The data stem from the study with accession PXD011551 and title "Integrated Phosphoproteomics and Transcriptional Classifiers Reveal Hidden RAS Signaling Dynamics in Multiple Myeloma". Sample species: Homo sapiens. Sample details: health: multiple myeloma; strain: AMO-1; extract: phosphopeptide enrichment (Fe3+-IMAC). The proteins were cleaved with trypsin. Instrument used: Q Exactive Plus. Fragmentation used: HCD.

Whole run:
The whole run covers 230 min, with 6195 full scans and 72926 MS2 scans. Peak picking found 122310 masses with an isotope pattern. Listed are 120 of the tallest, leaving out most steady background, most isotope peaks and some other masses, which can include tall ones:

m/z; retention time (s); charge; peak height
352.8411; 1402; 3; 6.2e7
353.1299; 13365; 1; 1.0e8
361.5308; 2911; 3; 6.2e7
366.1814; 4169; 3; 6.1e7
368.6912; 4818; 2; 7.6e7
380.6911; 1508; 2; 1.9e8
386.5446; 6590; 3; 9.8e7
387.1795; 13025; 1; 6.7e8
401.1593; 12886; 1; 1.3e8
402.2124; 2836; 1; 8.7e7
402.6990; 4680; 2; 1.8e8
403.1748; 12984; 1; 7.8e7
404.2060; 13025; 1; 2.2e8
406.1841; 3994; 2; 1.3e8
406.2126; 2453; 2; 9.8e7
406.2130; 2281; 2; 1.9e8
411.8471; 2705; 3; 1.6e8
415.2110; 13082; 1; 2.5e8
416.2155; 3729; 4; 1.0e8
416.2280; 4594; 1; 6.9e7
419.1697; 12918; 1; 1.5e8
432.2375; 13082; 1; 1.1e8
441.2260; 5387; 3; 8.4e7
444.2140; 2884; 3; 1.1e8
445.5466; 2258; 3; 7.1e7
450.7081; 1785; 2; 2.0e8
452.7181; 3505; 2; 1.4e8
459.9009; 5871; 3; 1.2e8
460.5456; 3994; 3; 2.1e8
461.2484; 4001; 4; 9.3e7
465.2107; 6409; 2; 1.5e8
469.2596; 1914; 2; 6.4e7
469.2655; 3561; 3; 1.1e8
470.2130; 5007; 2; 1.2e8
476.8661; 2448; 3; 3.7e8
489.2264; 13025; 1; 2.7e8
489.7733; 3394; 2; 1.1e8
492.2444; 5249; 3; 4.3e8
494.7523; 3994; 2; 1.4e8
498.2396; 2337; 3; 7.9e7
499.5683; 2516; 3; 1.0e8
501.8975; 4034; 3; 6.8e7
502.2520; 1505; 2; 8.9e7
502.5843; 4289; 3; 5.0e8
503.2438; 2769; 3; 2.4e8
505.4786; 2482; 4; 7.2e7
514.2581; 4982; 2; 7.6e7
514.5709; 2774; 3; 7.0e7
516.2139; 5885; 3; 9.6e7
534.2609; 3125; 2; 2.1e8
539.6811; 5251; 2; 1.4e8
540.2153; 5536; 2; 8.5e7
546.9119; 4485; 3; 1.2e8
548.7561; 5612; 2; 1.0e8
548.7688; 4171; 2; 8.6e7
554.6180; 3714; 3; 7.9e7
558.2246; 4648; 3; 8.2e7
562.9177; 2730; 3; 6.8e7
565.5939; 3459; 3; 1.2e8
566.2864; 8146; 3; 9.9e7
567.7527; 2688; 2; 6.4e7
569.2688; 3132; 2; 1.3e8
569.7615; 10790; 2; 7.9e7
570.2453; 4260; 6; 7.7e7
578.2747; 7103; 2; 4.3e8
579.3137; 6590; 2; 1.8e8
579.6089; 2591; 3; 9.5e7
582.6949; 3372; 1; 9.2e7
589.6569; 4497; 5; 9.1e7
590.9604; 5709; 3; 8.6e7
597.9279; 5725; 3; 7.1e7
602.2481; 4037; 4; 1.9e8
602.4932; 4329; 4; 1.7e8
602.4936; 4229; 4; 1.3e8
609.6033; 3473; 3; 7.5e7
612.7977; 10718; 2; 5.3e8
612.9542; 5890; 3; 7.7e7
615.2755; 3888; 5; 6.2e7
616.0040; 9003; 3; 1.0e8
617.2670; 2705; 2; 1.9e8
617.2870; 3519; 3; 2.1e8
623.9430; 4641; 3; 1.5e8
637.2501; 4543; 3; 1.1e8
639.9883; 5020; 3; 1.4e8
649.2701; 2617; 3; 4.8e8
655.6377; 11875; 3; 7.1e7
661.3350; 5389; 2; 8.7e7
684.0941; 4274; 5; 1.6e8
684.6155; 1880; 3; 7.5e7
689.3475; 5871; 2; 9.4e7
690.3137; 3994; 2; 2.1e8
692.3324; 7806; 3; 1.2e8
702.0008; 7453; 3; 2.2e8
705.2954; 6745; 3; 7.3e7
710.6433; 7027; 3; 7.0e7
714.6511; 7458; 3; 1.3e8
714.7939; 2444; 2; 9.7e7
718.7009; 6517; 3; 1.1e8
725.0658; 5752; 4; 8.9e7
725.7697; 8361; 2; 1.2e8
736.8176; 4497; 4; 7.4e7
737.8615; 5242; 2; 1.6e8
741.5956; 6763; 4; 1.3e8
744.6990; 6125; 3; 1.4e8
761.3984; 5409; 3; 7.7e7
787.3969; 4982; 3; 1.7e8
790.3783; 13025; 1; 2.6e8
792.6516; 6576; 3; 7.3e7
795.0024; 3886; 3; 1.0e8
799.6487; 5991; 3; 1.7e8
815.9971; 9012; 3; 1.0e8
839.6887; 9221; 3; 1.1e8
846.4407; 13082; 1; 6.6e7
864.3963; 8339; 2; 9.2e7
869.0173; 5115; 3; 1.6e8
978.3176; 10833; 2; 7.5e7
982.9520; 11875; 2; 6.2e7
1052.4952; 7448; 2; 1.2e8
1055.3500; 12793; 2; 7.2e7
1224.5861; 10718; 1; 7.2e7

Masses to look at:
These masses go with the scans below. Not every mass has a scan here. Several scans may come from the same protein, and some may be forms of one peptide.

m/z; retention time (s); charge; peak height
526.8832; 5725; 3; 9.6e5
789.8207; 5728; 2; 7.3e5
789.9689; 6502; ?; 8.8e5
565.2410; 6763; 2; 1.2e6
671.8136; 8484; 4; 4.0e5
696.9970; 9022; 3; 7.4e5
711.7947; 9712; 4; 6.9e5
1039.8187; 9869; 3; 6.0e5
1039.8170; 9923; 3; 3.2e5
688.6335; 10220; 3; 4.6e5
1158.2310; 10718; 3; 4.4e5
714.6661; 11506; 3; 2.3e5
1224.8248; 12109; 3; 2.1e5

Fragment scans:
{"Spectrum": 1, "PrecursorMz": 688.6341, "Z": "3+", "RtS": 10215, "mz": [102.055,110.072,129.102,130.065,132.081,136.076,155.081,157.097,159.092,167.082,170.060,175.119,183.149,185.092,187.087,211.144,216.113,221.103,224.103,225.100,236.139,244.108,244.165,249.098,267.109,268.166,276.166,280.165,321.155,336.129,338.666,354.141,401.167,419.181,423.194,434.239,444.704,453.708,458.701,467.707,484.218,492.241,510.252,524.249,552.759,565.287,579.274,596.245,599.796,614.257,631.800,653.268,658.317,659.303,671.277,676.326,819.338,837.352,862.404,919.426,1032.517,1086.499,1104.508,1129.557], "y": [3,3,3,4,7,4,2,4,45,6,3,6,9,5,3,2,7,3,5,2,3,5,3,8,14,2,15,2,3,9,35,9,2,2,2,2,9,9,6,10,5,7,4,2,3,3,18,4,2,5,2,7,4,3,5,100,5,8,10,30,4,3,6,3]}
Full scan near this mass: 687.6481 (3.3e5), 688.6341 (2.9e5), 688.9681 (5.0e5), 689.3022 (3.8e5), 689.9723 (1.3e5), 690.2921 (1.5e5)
Putative peptide: EHSPYGPS(+79.97)PLGWPSSETR
Confidence in the match: confident
From: Melanoma inhibitory activity protein 2 (MIA2, Q96PC5)
Peaks accounted for: 102.055 -> a1; 110.072 -> H immonium; 136.076 -> Y immonium; 155.081 -> GP internal; 157.097 -> SP-28 internal; 159.092 -> W immonium; 167.082 -> SP-18 internal; 175.119 -> y1; 183.149 -> PL-28 internal; 185.092 -> SP internal; 211.144 -> PL internal; 216.113 -> GW-28 internal; 225.100 -> HS internal; 244.108 -> GW internal; 249.098 -> b2-18; 267.109 -> b2; 268.166 -> PLG internal; 276.166 -> y2; 336.129 -> b3-18; 338.666 -> y6^2; 354.141 -> b3; 401.167 -> PSSE internal; 419.181 -> b8-98^2; 423.194 -> y7-17^2; 467.707 -> b9-98^2; 492.241 -> y4; 524.249 -> b10-98^2; 552.759 -> b11-98^2; 565.287 -> y10^2; 579.274 -> y5; 596.245 -> b5-18; 599.796 -> y11-98^2; 614.257 -> b5; 653.268 -> b6-18; 658.317 -> y6-18; 659.303 -> y6-17; 671.277 -> b6; 676.326 -> y6; 837.352 -> b8-98; 862.404 -> y7; 919.426 -> y8; 1032.517 -> y9; 1104.508 -> b11-98; 1129.557 -> y10

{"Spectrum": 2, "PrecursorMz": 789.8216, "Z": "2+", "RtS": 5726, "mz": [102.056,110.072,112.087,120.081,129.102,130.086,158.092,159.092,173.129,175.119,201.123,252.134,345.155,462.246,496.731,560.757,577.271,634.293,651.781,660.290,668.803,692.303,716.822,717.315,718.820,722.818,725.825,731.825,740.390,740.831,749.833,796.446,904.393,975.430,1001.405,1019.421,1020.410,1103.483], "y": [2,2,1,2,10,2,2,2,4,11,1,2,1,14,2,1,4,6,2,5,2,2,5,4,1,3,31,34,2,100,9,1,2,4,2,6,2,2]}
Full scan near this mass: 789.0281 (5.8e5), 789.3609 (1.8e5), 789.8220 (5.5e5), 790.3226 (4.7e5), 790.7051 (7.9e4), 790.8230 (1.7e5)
Putative peptide: GSS(+79.97)FQSGRDDTWR
Confidence in the match: probable
Other contenders: GS(+79.97)SFQSGRDDTWR, unlikely
From: Exocyst complex component 2 (EXOC2, Q96KP1)
Peaks accounted for, taking the likeliest candidate: 112.087 -> R-17 immonium; 120.081 -> F immonium; 158.092 -> y1-17; 159.092 -> W immonium; 175.119 -> y1; 462.246 -> y3; 496.731 -> y8^2; 560.757 -> y9^2; 577.271 -> y4; 634.293 -> y10^2; 668.803 -> y11-98^2; 692.303 -> y5; 740.831 -> prec-98^2; 904.393 -> b9-98; 975.430 -> y8-17; 1019.421 -> b10-98; 1103.483 -> y9-17

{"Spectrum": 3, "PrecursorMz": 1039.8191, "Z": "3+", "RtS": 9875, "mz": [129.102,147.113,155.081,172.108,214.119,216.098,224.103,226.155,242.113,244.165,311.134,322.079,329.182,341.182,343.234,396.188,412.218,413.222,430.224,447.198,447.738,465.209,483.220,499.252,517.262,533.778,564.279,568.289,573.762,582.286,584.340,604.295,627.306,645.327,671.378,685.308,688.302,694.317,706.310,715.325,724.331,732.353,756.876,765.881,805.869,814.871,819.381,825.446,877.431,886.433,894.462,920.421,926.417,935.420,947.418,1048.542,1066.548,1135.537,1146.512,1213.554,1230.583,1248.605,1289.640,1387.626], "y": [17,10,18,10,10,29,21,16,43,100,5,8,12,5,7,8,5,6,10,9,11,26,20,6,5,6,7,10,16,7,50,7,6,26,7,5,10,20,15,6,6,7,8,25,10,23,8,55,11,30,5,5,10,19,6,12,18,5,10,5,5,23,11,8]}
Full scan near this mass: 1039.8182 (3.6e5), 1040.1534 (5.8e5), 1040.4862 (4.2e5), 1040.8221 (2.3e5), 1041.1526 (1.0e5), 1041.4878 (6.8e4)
Putative peptide: TNLTSQSSTTNLPGSPGSPGSPGS(+79.97)PGSPGSVPK
Confidence in the match: probable
Other contenders: TNLTSQSSTTNLPGSPGSPGS(+79.97)PGSPGSPGSVPK, unlikely
From: Serine/threonine-protein phosphatase 4 regulatory subunit 3A (PPP4R3A, Q6IN85)
Peaks accounted for, taking the likeliest candidate: 129.102 -> y1-18; 147.113 -> y1; 155.081 -> PG internal; 216.098 -> b2; 224.103 -> PGS-18 internal; 226.155 -> y2-18; 242.113 -> PGS internal; 244.165 -> y2; 322.079 -> PGS(+79.97) internal; 329.182 -> b3; 341.182 -> PGSV internal; 343.234 -> y3; 396.188 -> PGSPG internal; 412.218 -> b4-18; 413.222 -> y9^2; 430.224 -> b4; 447.738 -> y10-98^2; 483.220 -> PGSPGS internal; 499.252 -> b5-18; 517.262 -> b5; 568.289 -> y13-98^2; 573.762 -> y12^2; 584.340 -> y6; 627.306 -> b6-18; 645.327 -> b6; 671.378 -> y7; 685.308 -> y15-18^2; 694.317 -> y15^2; 715.325 -> b7-17; 732.353 -> b7; 765.881 -> y18-98^2; 805.869 -> y18-18^2; 814.871 -> y18^2; 819.381 -> b8; 825.446 -> y9; 886.433 -> y21-98^2; 894.462 -> y10-98; 920.421 -> b9; 926.417 -> y21-18^2; 935.420 -> y21^2; 1048.542 -> y12-98; 1146.512 -> y12; 1230.583 -> b12-18; 1248.605 -> b12; 1289.640 -> y15-98; 1387.626 -> y15

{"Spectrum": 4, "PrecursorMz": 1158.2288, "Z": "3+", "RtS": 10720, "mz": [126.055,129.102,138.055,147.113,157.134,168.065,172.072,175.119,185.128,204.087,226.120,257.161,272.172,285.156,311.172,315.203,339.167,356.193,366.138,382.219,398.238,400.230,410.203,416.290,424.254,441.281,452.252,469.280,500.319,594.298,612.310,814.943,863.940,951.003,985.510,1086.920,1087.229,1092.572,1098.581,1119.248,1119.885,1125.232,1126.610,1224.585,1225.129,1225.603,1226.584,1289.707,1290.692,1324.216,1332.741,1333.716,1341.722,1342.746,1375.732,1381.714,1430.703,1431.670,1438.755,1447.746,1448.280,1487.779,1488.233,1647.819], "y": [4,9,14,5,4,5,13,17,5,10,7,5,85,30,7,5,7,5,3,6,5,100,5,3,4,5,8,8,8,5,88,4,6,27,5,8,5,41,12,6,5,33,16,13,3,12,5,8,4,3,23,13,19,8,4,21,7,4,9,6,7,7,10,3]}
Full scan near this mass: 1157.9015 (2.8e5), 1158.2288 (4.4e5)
Putative peptide: LAAAEETAVS(+79.97)PRKS(+79.97)PRPAGPQLFLPDPDPQR as its M+1 isotope
Confidence in the match: likely
Other contenders: LAAAEET(+79.97)AVSPRKS(+79.97)PRPAGPQLFLPDPDPQR as its M+1 isotope, unlikely
From: Protein PAXX (PAXX, Q9BUH6)
Peaks accounted for, taking the likeliest candidate: 157.134 -> a2; 175.119 -> y1; 185.128 -> b2; 226.120 -> PAG internal; 382.219 -> y3-18; 400.230 -> y3; 594.298 -> y5-18; 612.310 -> y5; 863.940 -> b16-98^2; 951.003 -> y17^2; 985.510 -> y18-98^2; 1125.232 -> prec-98^3; 1225.129 -> y21^2; 1381.714 -> b26-98^2; 1430.703 -> b26^2

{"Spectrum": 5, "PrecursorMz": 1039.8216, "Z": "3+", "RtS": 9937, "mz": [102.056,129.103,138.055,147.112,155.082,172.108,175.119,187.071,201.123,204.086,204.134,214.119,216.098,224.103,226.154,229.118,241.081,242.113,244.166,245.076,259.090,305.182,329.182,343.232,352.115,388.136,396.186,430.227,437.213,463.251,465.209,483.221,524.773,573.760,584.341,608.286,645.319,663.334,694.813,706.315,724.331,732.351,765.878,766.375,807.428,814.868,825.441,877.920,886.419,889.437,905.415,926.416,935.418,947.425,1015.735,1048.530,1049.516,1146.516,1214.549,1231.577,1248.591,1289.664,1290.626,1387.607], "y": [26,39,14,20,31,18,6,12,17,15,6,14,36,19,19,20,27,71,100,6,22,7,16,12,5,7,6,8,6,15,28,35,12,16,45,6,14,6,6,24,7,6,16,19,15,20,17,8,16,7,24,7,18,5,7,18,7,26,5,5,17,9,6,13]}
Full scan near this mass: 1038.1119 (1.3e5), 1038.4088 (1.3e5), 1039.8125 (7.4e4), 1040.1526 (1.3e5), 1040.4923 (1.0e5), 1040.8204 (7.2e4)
The same precursor as scan 3. A modification may sit on another residue here, which would move the fragments between the two sites. Shared peaks include that scan's y2, y3, y6, y12, y12^2, y15, y18^2 and y21^2.
Putative peptide: TNLTSQSSTTNLPGSPGSPGSPGSPGS(+79.97)PGSVPK
Confidence in the match: likely
Other contenders: TNLTSQSSTTNLPGSPGSPGSPGS(+79.97)PGSPGSVPK, unlikely
From: Serine/threonine-protein phosphatase 4 regulatory subunit 3A (PPP4R3A, Q6IN85)
Peaks accounted for, taking the likeliest candidate: 129.103 -> y1-18; 147.112 -> y1; 155.082 -> PG internal; 216.098 -> b2; 224.103 -> PGS-18 internal; 226.154 -> y2-18; 242.113 -> PGS internal; 244.166 -> y2; 329.182 -> b3; 343.232 -> y3; 396.186 -> PGSPG internal; 430.227 -> b4; 483.221 -> PGSPGS internal; 524.773 -> y12-98^2; 573.760 -> y12^2; 584.341 -> y6; 645.319 -> b6; 732.351 -> b7; 765.878 -> y18-98^2; 766.375 -> y18-98^2 iso1; 807.428 -> y9-98; 814.868 -> y18^2; 886.419 -> y21-98^2; 905.415 -> y9; 926.416 -> y21-18^2; 935.418 -> y21^2; 1048.530 -> y12-98; 1146.516 -> y12; 1231.577 -> b12-17; 1248.591 -> b12; 1289.664 -> y15-98; 1387.607 -> y15

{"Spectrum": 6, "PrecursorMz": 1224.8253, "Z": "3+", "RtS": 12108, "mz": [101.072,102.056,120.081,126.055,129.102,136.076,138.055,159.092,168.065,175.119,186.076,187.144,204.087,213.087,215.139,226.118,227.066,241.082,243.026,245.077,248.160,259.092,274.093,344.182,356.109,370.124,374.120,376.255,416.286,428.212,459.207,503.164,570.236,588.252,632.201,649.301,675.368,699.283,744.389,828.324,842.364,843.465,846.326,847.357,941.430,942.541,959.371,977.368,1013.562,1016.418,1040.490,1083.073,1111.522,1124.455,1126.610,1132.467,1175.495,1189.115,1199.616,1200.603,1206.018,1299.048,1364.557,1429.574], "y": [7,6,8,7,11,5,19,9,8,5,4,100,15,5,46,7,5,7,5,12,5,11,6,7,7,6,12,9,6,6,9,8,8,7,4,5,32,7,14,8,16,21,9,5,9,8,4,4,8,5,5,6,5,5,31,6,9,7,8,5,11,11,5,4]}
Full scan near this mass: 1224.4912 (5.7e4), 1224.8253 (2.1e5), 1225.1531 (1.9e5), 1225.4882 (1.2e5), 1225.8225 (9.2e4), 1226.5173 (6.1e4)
Putative peptide: TLEDEEEMWFNTDEDDMEDGEAVVS(+79.97)PSDKTK as its M+1 isotope
Confidence in the match: confident
From: Serine/threonine-protein phosphatase 4 regulatory subunit 3A (PPP4R3A, Q6IN85)
Peaks accounted for: 102.056 -> E immonium; 120.081 -> F immonium; 129.102 -> y1-18; 159.092 -> W immonium; 187.144 -> a2; 215.139 -> b2; 227.066 -> ED-18 internal; 241.082 -> EE-18 internal; 245.077 -> ED internal; 248.160 -> y2; 259.092 -> EE internal; 344.182 -> b3; 356.109 -> EDE-18 internal; 374.120 -> EDE internal; 376.255 -> y3; 428.212 -> PSDK internal; 459.207 -> b4; 503.164 -> EDEE internal; 570.236 -> b5-18; 588.252 -> b5; 649.301 -> y12^2; 675.368 -> y6; 699.283 -> b6-18; 744.389 -> y7-98; 828.324 -> b7-18; 842.364 -> y7; 843.465 -> y8-98; 846.326 -> b7; 941.430 -> y8; 942.541 -> y9-98; 959.371 -> b8-18; 977.368 -> b8; 1013.562 -> y10-98; 1016.418 -> y18^2; 1040.490 -> y9; 1111.522 -> y10; 1124.455 -> y20^2; 1132.467 -> y21-98^2; 1199.616 -> y12-98; 1206.018 -> y22-98^2; 1299.048 -> y23-98^2; 1364.557 -> y24-98^2

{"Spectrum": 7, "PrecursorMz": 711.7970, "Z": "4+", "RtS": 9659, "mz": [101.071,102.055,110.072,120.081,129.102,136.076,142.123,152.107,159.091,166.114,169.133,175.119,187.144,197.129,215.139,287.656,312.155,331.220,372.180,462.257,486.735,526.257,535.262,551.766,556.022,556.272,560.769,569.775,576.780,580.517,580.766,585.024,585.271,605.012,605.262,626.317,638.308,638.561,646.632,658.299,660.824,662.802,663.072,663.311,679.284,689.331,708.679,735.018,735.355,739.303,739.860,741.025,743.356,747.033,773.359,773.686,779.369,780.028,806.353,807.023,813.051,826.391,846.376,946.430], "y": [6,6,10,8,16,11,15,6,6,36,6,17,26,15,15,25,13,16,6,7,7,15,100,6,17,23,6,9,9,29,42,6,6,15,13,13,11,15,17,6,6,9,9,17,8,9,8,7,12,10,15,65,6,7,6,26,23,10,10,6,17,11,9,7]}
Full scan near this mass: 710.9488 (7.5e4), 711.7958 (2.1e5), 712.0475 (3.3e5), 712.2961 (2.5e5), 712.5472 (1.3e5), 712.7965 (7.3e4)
Putative peptide: LTDPHRAPS(+79.97)DTGS(+79.97)LS(+79.97)PPWDQDRR
Confidence in the match: possible
Other contenders: LTDPHRAPS(+79.97)DT(+79.97)GSLS(+79.97)PPWDQDRR, unlikely; LTDPHRAPSDT(+79.97)GS(+79.97)LS(+79.97)PPWDQDRR, unlikely; LT(+79.97)DPHRAPSDTGS(+79.97)LS(+79.97)PPWDQDRR, unlikely
From: Melanoma inhibitory activity protein 2 (MIA2, Q96PC5)
Peaks accounted for, taking the likeliest candidate: 101.071 -> Q immonium; 110.072 -> H immonium; 159.091 -> W immonium; 166.114 -> y2^2; 175.119 -> y1; 187.144 -> a2; 197.129 -> b2-18; 215.139 -> b2; 287.656 -> y4^2; 312.155 -> b3-18; 331.220 -> y2; 462.257 -> PHRA internal; 486.735 -> y7^2; 526.257 -> y8-18^2; 535.262 -> y8^2; 569.775 -> y9-98^2; 626.317 -> y10-98^2; 689.331 -> y5; 739.303 -> PPWDQD internal

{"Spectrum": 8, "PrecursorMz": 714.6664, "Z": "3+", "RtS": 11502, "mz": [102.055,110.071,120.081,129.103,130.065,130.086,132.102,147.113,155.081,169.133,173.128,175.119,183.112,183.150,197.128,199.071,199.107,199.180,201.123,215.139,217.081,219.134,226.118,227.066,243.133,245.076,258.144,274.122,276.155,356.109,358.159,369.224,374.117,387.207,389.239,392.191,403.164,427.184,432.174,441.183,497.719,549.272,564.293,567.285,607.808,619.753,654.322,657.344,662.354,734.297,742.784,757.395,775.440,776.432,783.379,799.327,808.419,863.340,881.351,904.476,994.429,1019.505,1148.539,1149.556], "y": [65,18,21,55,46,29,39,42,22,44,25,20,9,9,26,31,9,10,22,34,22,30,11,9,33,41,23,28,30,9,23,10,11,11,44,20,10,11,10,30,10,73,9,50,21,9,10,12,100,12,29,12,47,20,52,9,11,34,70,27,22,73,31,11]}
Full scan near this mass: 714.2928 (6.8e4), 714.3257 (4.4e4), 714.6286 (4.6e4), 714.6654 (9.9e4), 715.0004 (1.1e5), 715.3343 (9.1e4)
Putative peptide: LNRS(+79.97)NSELEDEILC(+57.02)LEK
Confidence in the match: probable
From: Melanoma inhibitory activity protein 2 (MIA2, Q96PC5) (or a close relative)
Peaks accounted for: 102.055 -> E immonium; 129.103 -> y1-18; 130.086 -> y1-17; 147.113 -> y1; 199.071 -> SE-18 internal; 215.139 -> EL-28 internal; 217.081 -> SE internal; 227.066 -> ED-18 internal; 243.133 -> EL internal; 245.076 -> ED internal; 258.144 -> y2-18; 274.122 -> LC(+57.02) internal; 276.155 -> y2; 356.109 -> EDE-18 internal; 358.159 -> LED internal; 374.117 -> EDE internal; 387.207 -> ILC(+57.02) internal; 389.239 -> y3; 392.191 -> b7-98^2; 403.164 -> C(+57.02)LE internal; 432.174 -> b7-18^2; 441.183 -> b7^2; 497.719 -> b8^2; 549.272 -> y4; 619.753 -> b10^2; 654.322 -> b6-98; 662.354 -> y5; 734.297 -> b6-18; 775.440 -> y6; 783.379 -> b7-98; 863.340 -> b7-18; 881.351 -> b7; 904.476 -> y7; 994.429 -> b8; 1019.505 -> y8; 1148.539 -> y9

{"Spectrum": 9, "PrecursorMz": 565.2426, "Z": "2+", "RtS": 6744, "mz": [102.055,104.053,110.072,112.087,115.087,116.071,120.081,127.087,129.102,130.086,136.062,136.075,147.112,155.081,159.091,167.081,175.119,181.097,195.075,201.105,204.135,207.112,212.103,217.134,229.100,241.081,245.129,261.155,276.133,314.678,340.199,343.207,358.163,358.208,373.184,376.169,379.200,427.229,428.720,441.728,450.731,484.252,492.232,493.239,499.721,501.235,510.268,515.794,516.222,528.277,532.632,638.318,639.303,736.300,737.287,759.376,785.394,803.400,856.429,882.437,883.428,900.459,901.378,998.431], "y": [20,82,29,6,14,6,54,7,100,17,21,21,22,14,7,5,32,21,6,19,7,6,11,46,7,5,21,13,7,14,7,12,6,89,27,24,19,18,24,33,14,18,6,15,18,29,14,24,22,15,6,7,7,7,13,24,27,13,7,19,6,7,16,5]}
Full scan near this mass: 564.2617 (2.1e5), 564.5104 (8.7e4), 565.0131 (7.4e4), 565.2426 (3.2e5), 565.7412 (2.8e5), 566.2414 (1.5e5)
Putative peptide: MPFQTS(+79.97)PGGK
Confidence in the match: confident
From: Methyl-CpG-binding protein 2 (MECP2, P51608)
Peaks accounted for: 104.053 -> M immonium; 120.081 -> F immonium; 129.102 -> y1-18; 130.086 -> y1-17; 147.112 -> y1; 201.105 -> a2; 204.135 -> y2; 212.103 -> PGG internal; 229.100 -> b2; 261.155 -> y3; 340.199 -> y4-18; 358.208 -> y4; 373.184 -> PFQ internal; 376.169 -> b3; 427.229 -> y5-98; 450.731 -> y9-98^2; 499.721 -> y9^2; 528.277 -> y6-98; 736.300 -> y7-18; 737.287 -> y7-17; 803.400 -> y8-98; 900.459 -> y9-98; 901.378 -> y8; 998.431 -> y9

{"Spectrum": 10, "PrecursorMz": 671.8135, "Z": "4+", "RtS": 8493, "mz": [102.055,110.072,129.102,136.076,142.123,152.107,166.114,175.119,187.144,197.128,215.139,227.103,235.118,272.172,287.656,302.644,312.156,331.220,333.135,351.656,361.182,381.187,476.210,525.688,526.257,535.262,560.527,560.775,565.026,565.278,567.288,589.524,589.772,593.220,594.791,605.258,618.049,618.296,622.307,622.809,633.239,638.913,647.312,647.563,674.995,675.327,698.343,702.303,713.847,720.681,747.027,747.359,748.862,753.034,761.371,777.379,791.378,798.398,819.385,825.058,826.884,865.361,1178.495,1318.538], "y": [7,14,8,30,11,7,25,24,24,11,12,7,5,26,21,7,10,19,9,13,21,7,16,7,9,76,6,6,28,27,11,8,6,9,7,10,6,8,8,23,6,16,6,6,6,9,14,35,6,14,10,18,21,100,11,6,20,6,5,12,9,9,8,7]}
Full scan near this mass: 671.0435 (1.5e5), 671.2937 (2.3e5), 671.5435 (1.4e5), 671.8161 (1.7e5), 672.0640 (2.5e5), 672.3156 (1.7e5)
Putative peptide: LTDPHRAPSDTGSLS(+79.97)PPWDQDRR
Confidence in the match: likely
Other contenders: LTDPHRAPSDTGS(+79.97)LSPPWDQDRR, unlikely
From: Melanoma inhibitory activity protein 2 (MIA2, Q96PC5)
Peaks accounted for, taking the likeliest candidate: 110.072 -> H immonium; 166.114 -> y2^2; 175.119 -> y1; 187.144 -> a2; 197.128 -> b2-18; 215.139 -> b2; 287.656 -> y4^2; 312.156 -> b3-18; 331.220 -> y2; 526.257 -> y8-18^2; 535.262 -> y8^2; 589.524 -> y20^4; 589.772 -> y20^4 iso1; 647.312 -> prec-98^4; 647.563 -> prec-98^4 iso1; 698.343 -> y12-98^2; 748.862 -> y13-98^2

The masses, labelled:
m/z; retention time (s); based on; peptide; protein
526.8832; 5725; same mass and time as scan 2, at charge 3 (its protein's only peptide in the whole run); GSS(+79.97)FQSGRDDTWR (site uncertain); EXOC2 (rests on one peptide)
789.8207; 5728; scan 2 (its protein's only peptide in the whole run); GSS(+79.97)FQSGRDDTWR (site uncertain); EXOC2 (rests on one peptide)
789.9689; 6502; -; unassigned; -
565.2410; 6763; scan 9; MPFQTS(+79.97)PGGK; MECP2
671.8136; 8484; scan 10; LTDPHRAPSDTGSLS(+79.97)PPWDQDRR (site uncertain); MIA2
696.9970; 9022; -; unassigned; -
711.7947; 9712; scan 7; LTDPHRAPS(+79.97)DTGS(+79.97)LS(+79.97)PPWDQDRR (site uncertain); MIA2
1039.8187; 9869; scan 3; TNLTSQSSTTNLPGSPGSPGSPGS(+79.97)PGSPGSVPK (site uncertain); PPP4R3A
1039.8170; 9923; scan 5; TNLTSQSSTTNLPGSPGSPGSPGSPGS(+79.97)PGSVPK (site uncertain); PPP4R3A
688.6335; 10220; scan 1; EHSPYGPS(+79.97)PLGWPSSETR; MIA2
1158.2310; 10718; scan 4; LAAAEETAVS(+79.97)PRKS(+79.97)PRPAGPQLFLPDPDPQR as its M+1 isotope (site uncertain); PAXX
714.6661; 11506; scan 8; LNRS(+79.97)NSELEDEILC(+57.02)LEK; MIA2 (or a close relative)
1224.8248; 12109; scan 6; TLEDEEEMWFNTDEDDMEDGEAVVS(+79.97)PSDKTK as its M+1 isotope; PPP4R3A

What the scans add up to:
- Scans 1, 7, 8 and 10: 3 peptides of Melanoma inhibitory activity protein 2 (MIA2, Q96PC5). These scans cover residues 742-758, 1123-1140 and 1190-1212 of its 1412 residues. 1 of the peptides could also come from a close relative.
- Scans 3, 5 and 6: 2 peptides of Serine/threonine-protein phosphatase 4 regulatory subunit 3A (PPP4R3A, Q6IN85). These scans cover residues 674-704 and 754-786 of its 833 residues.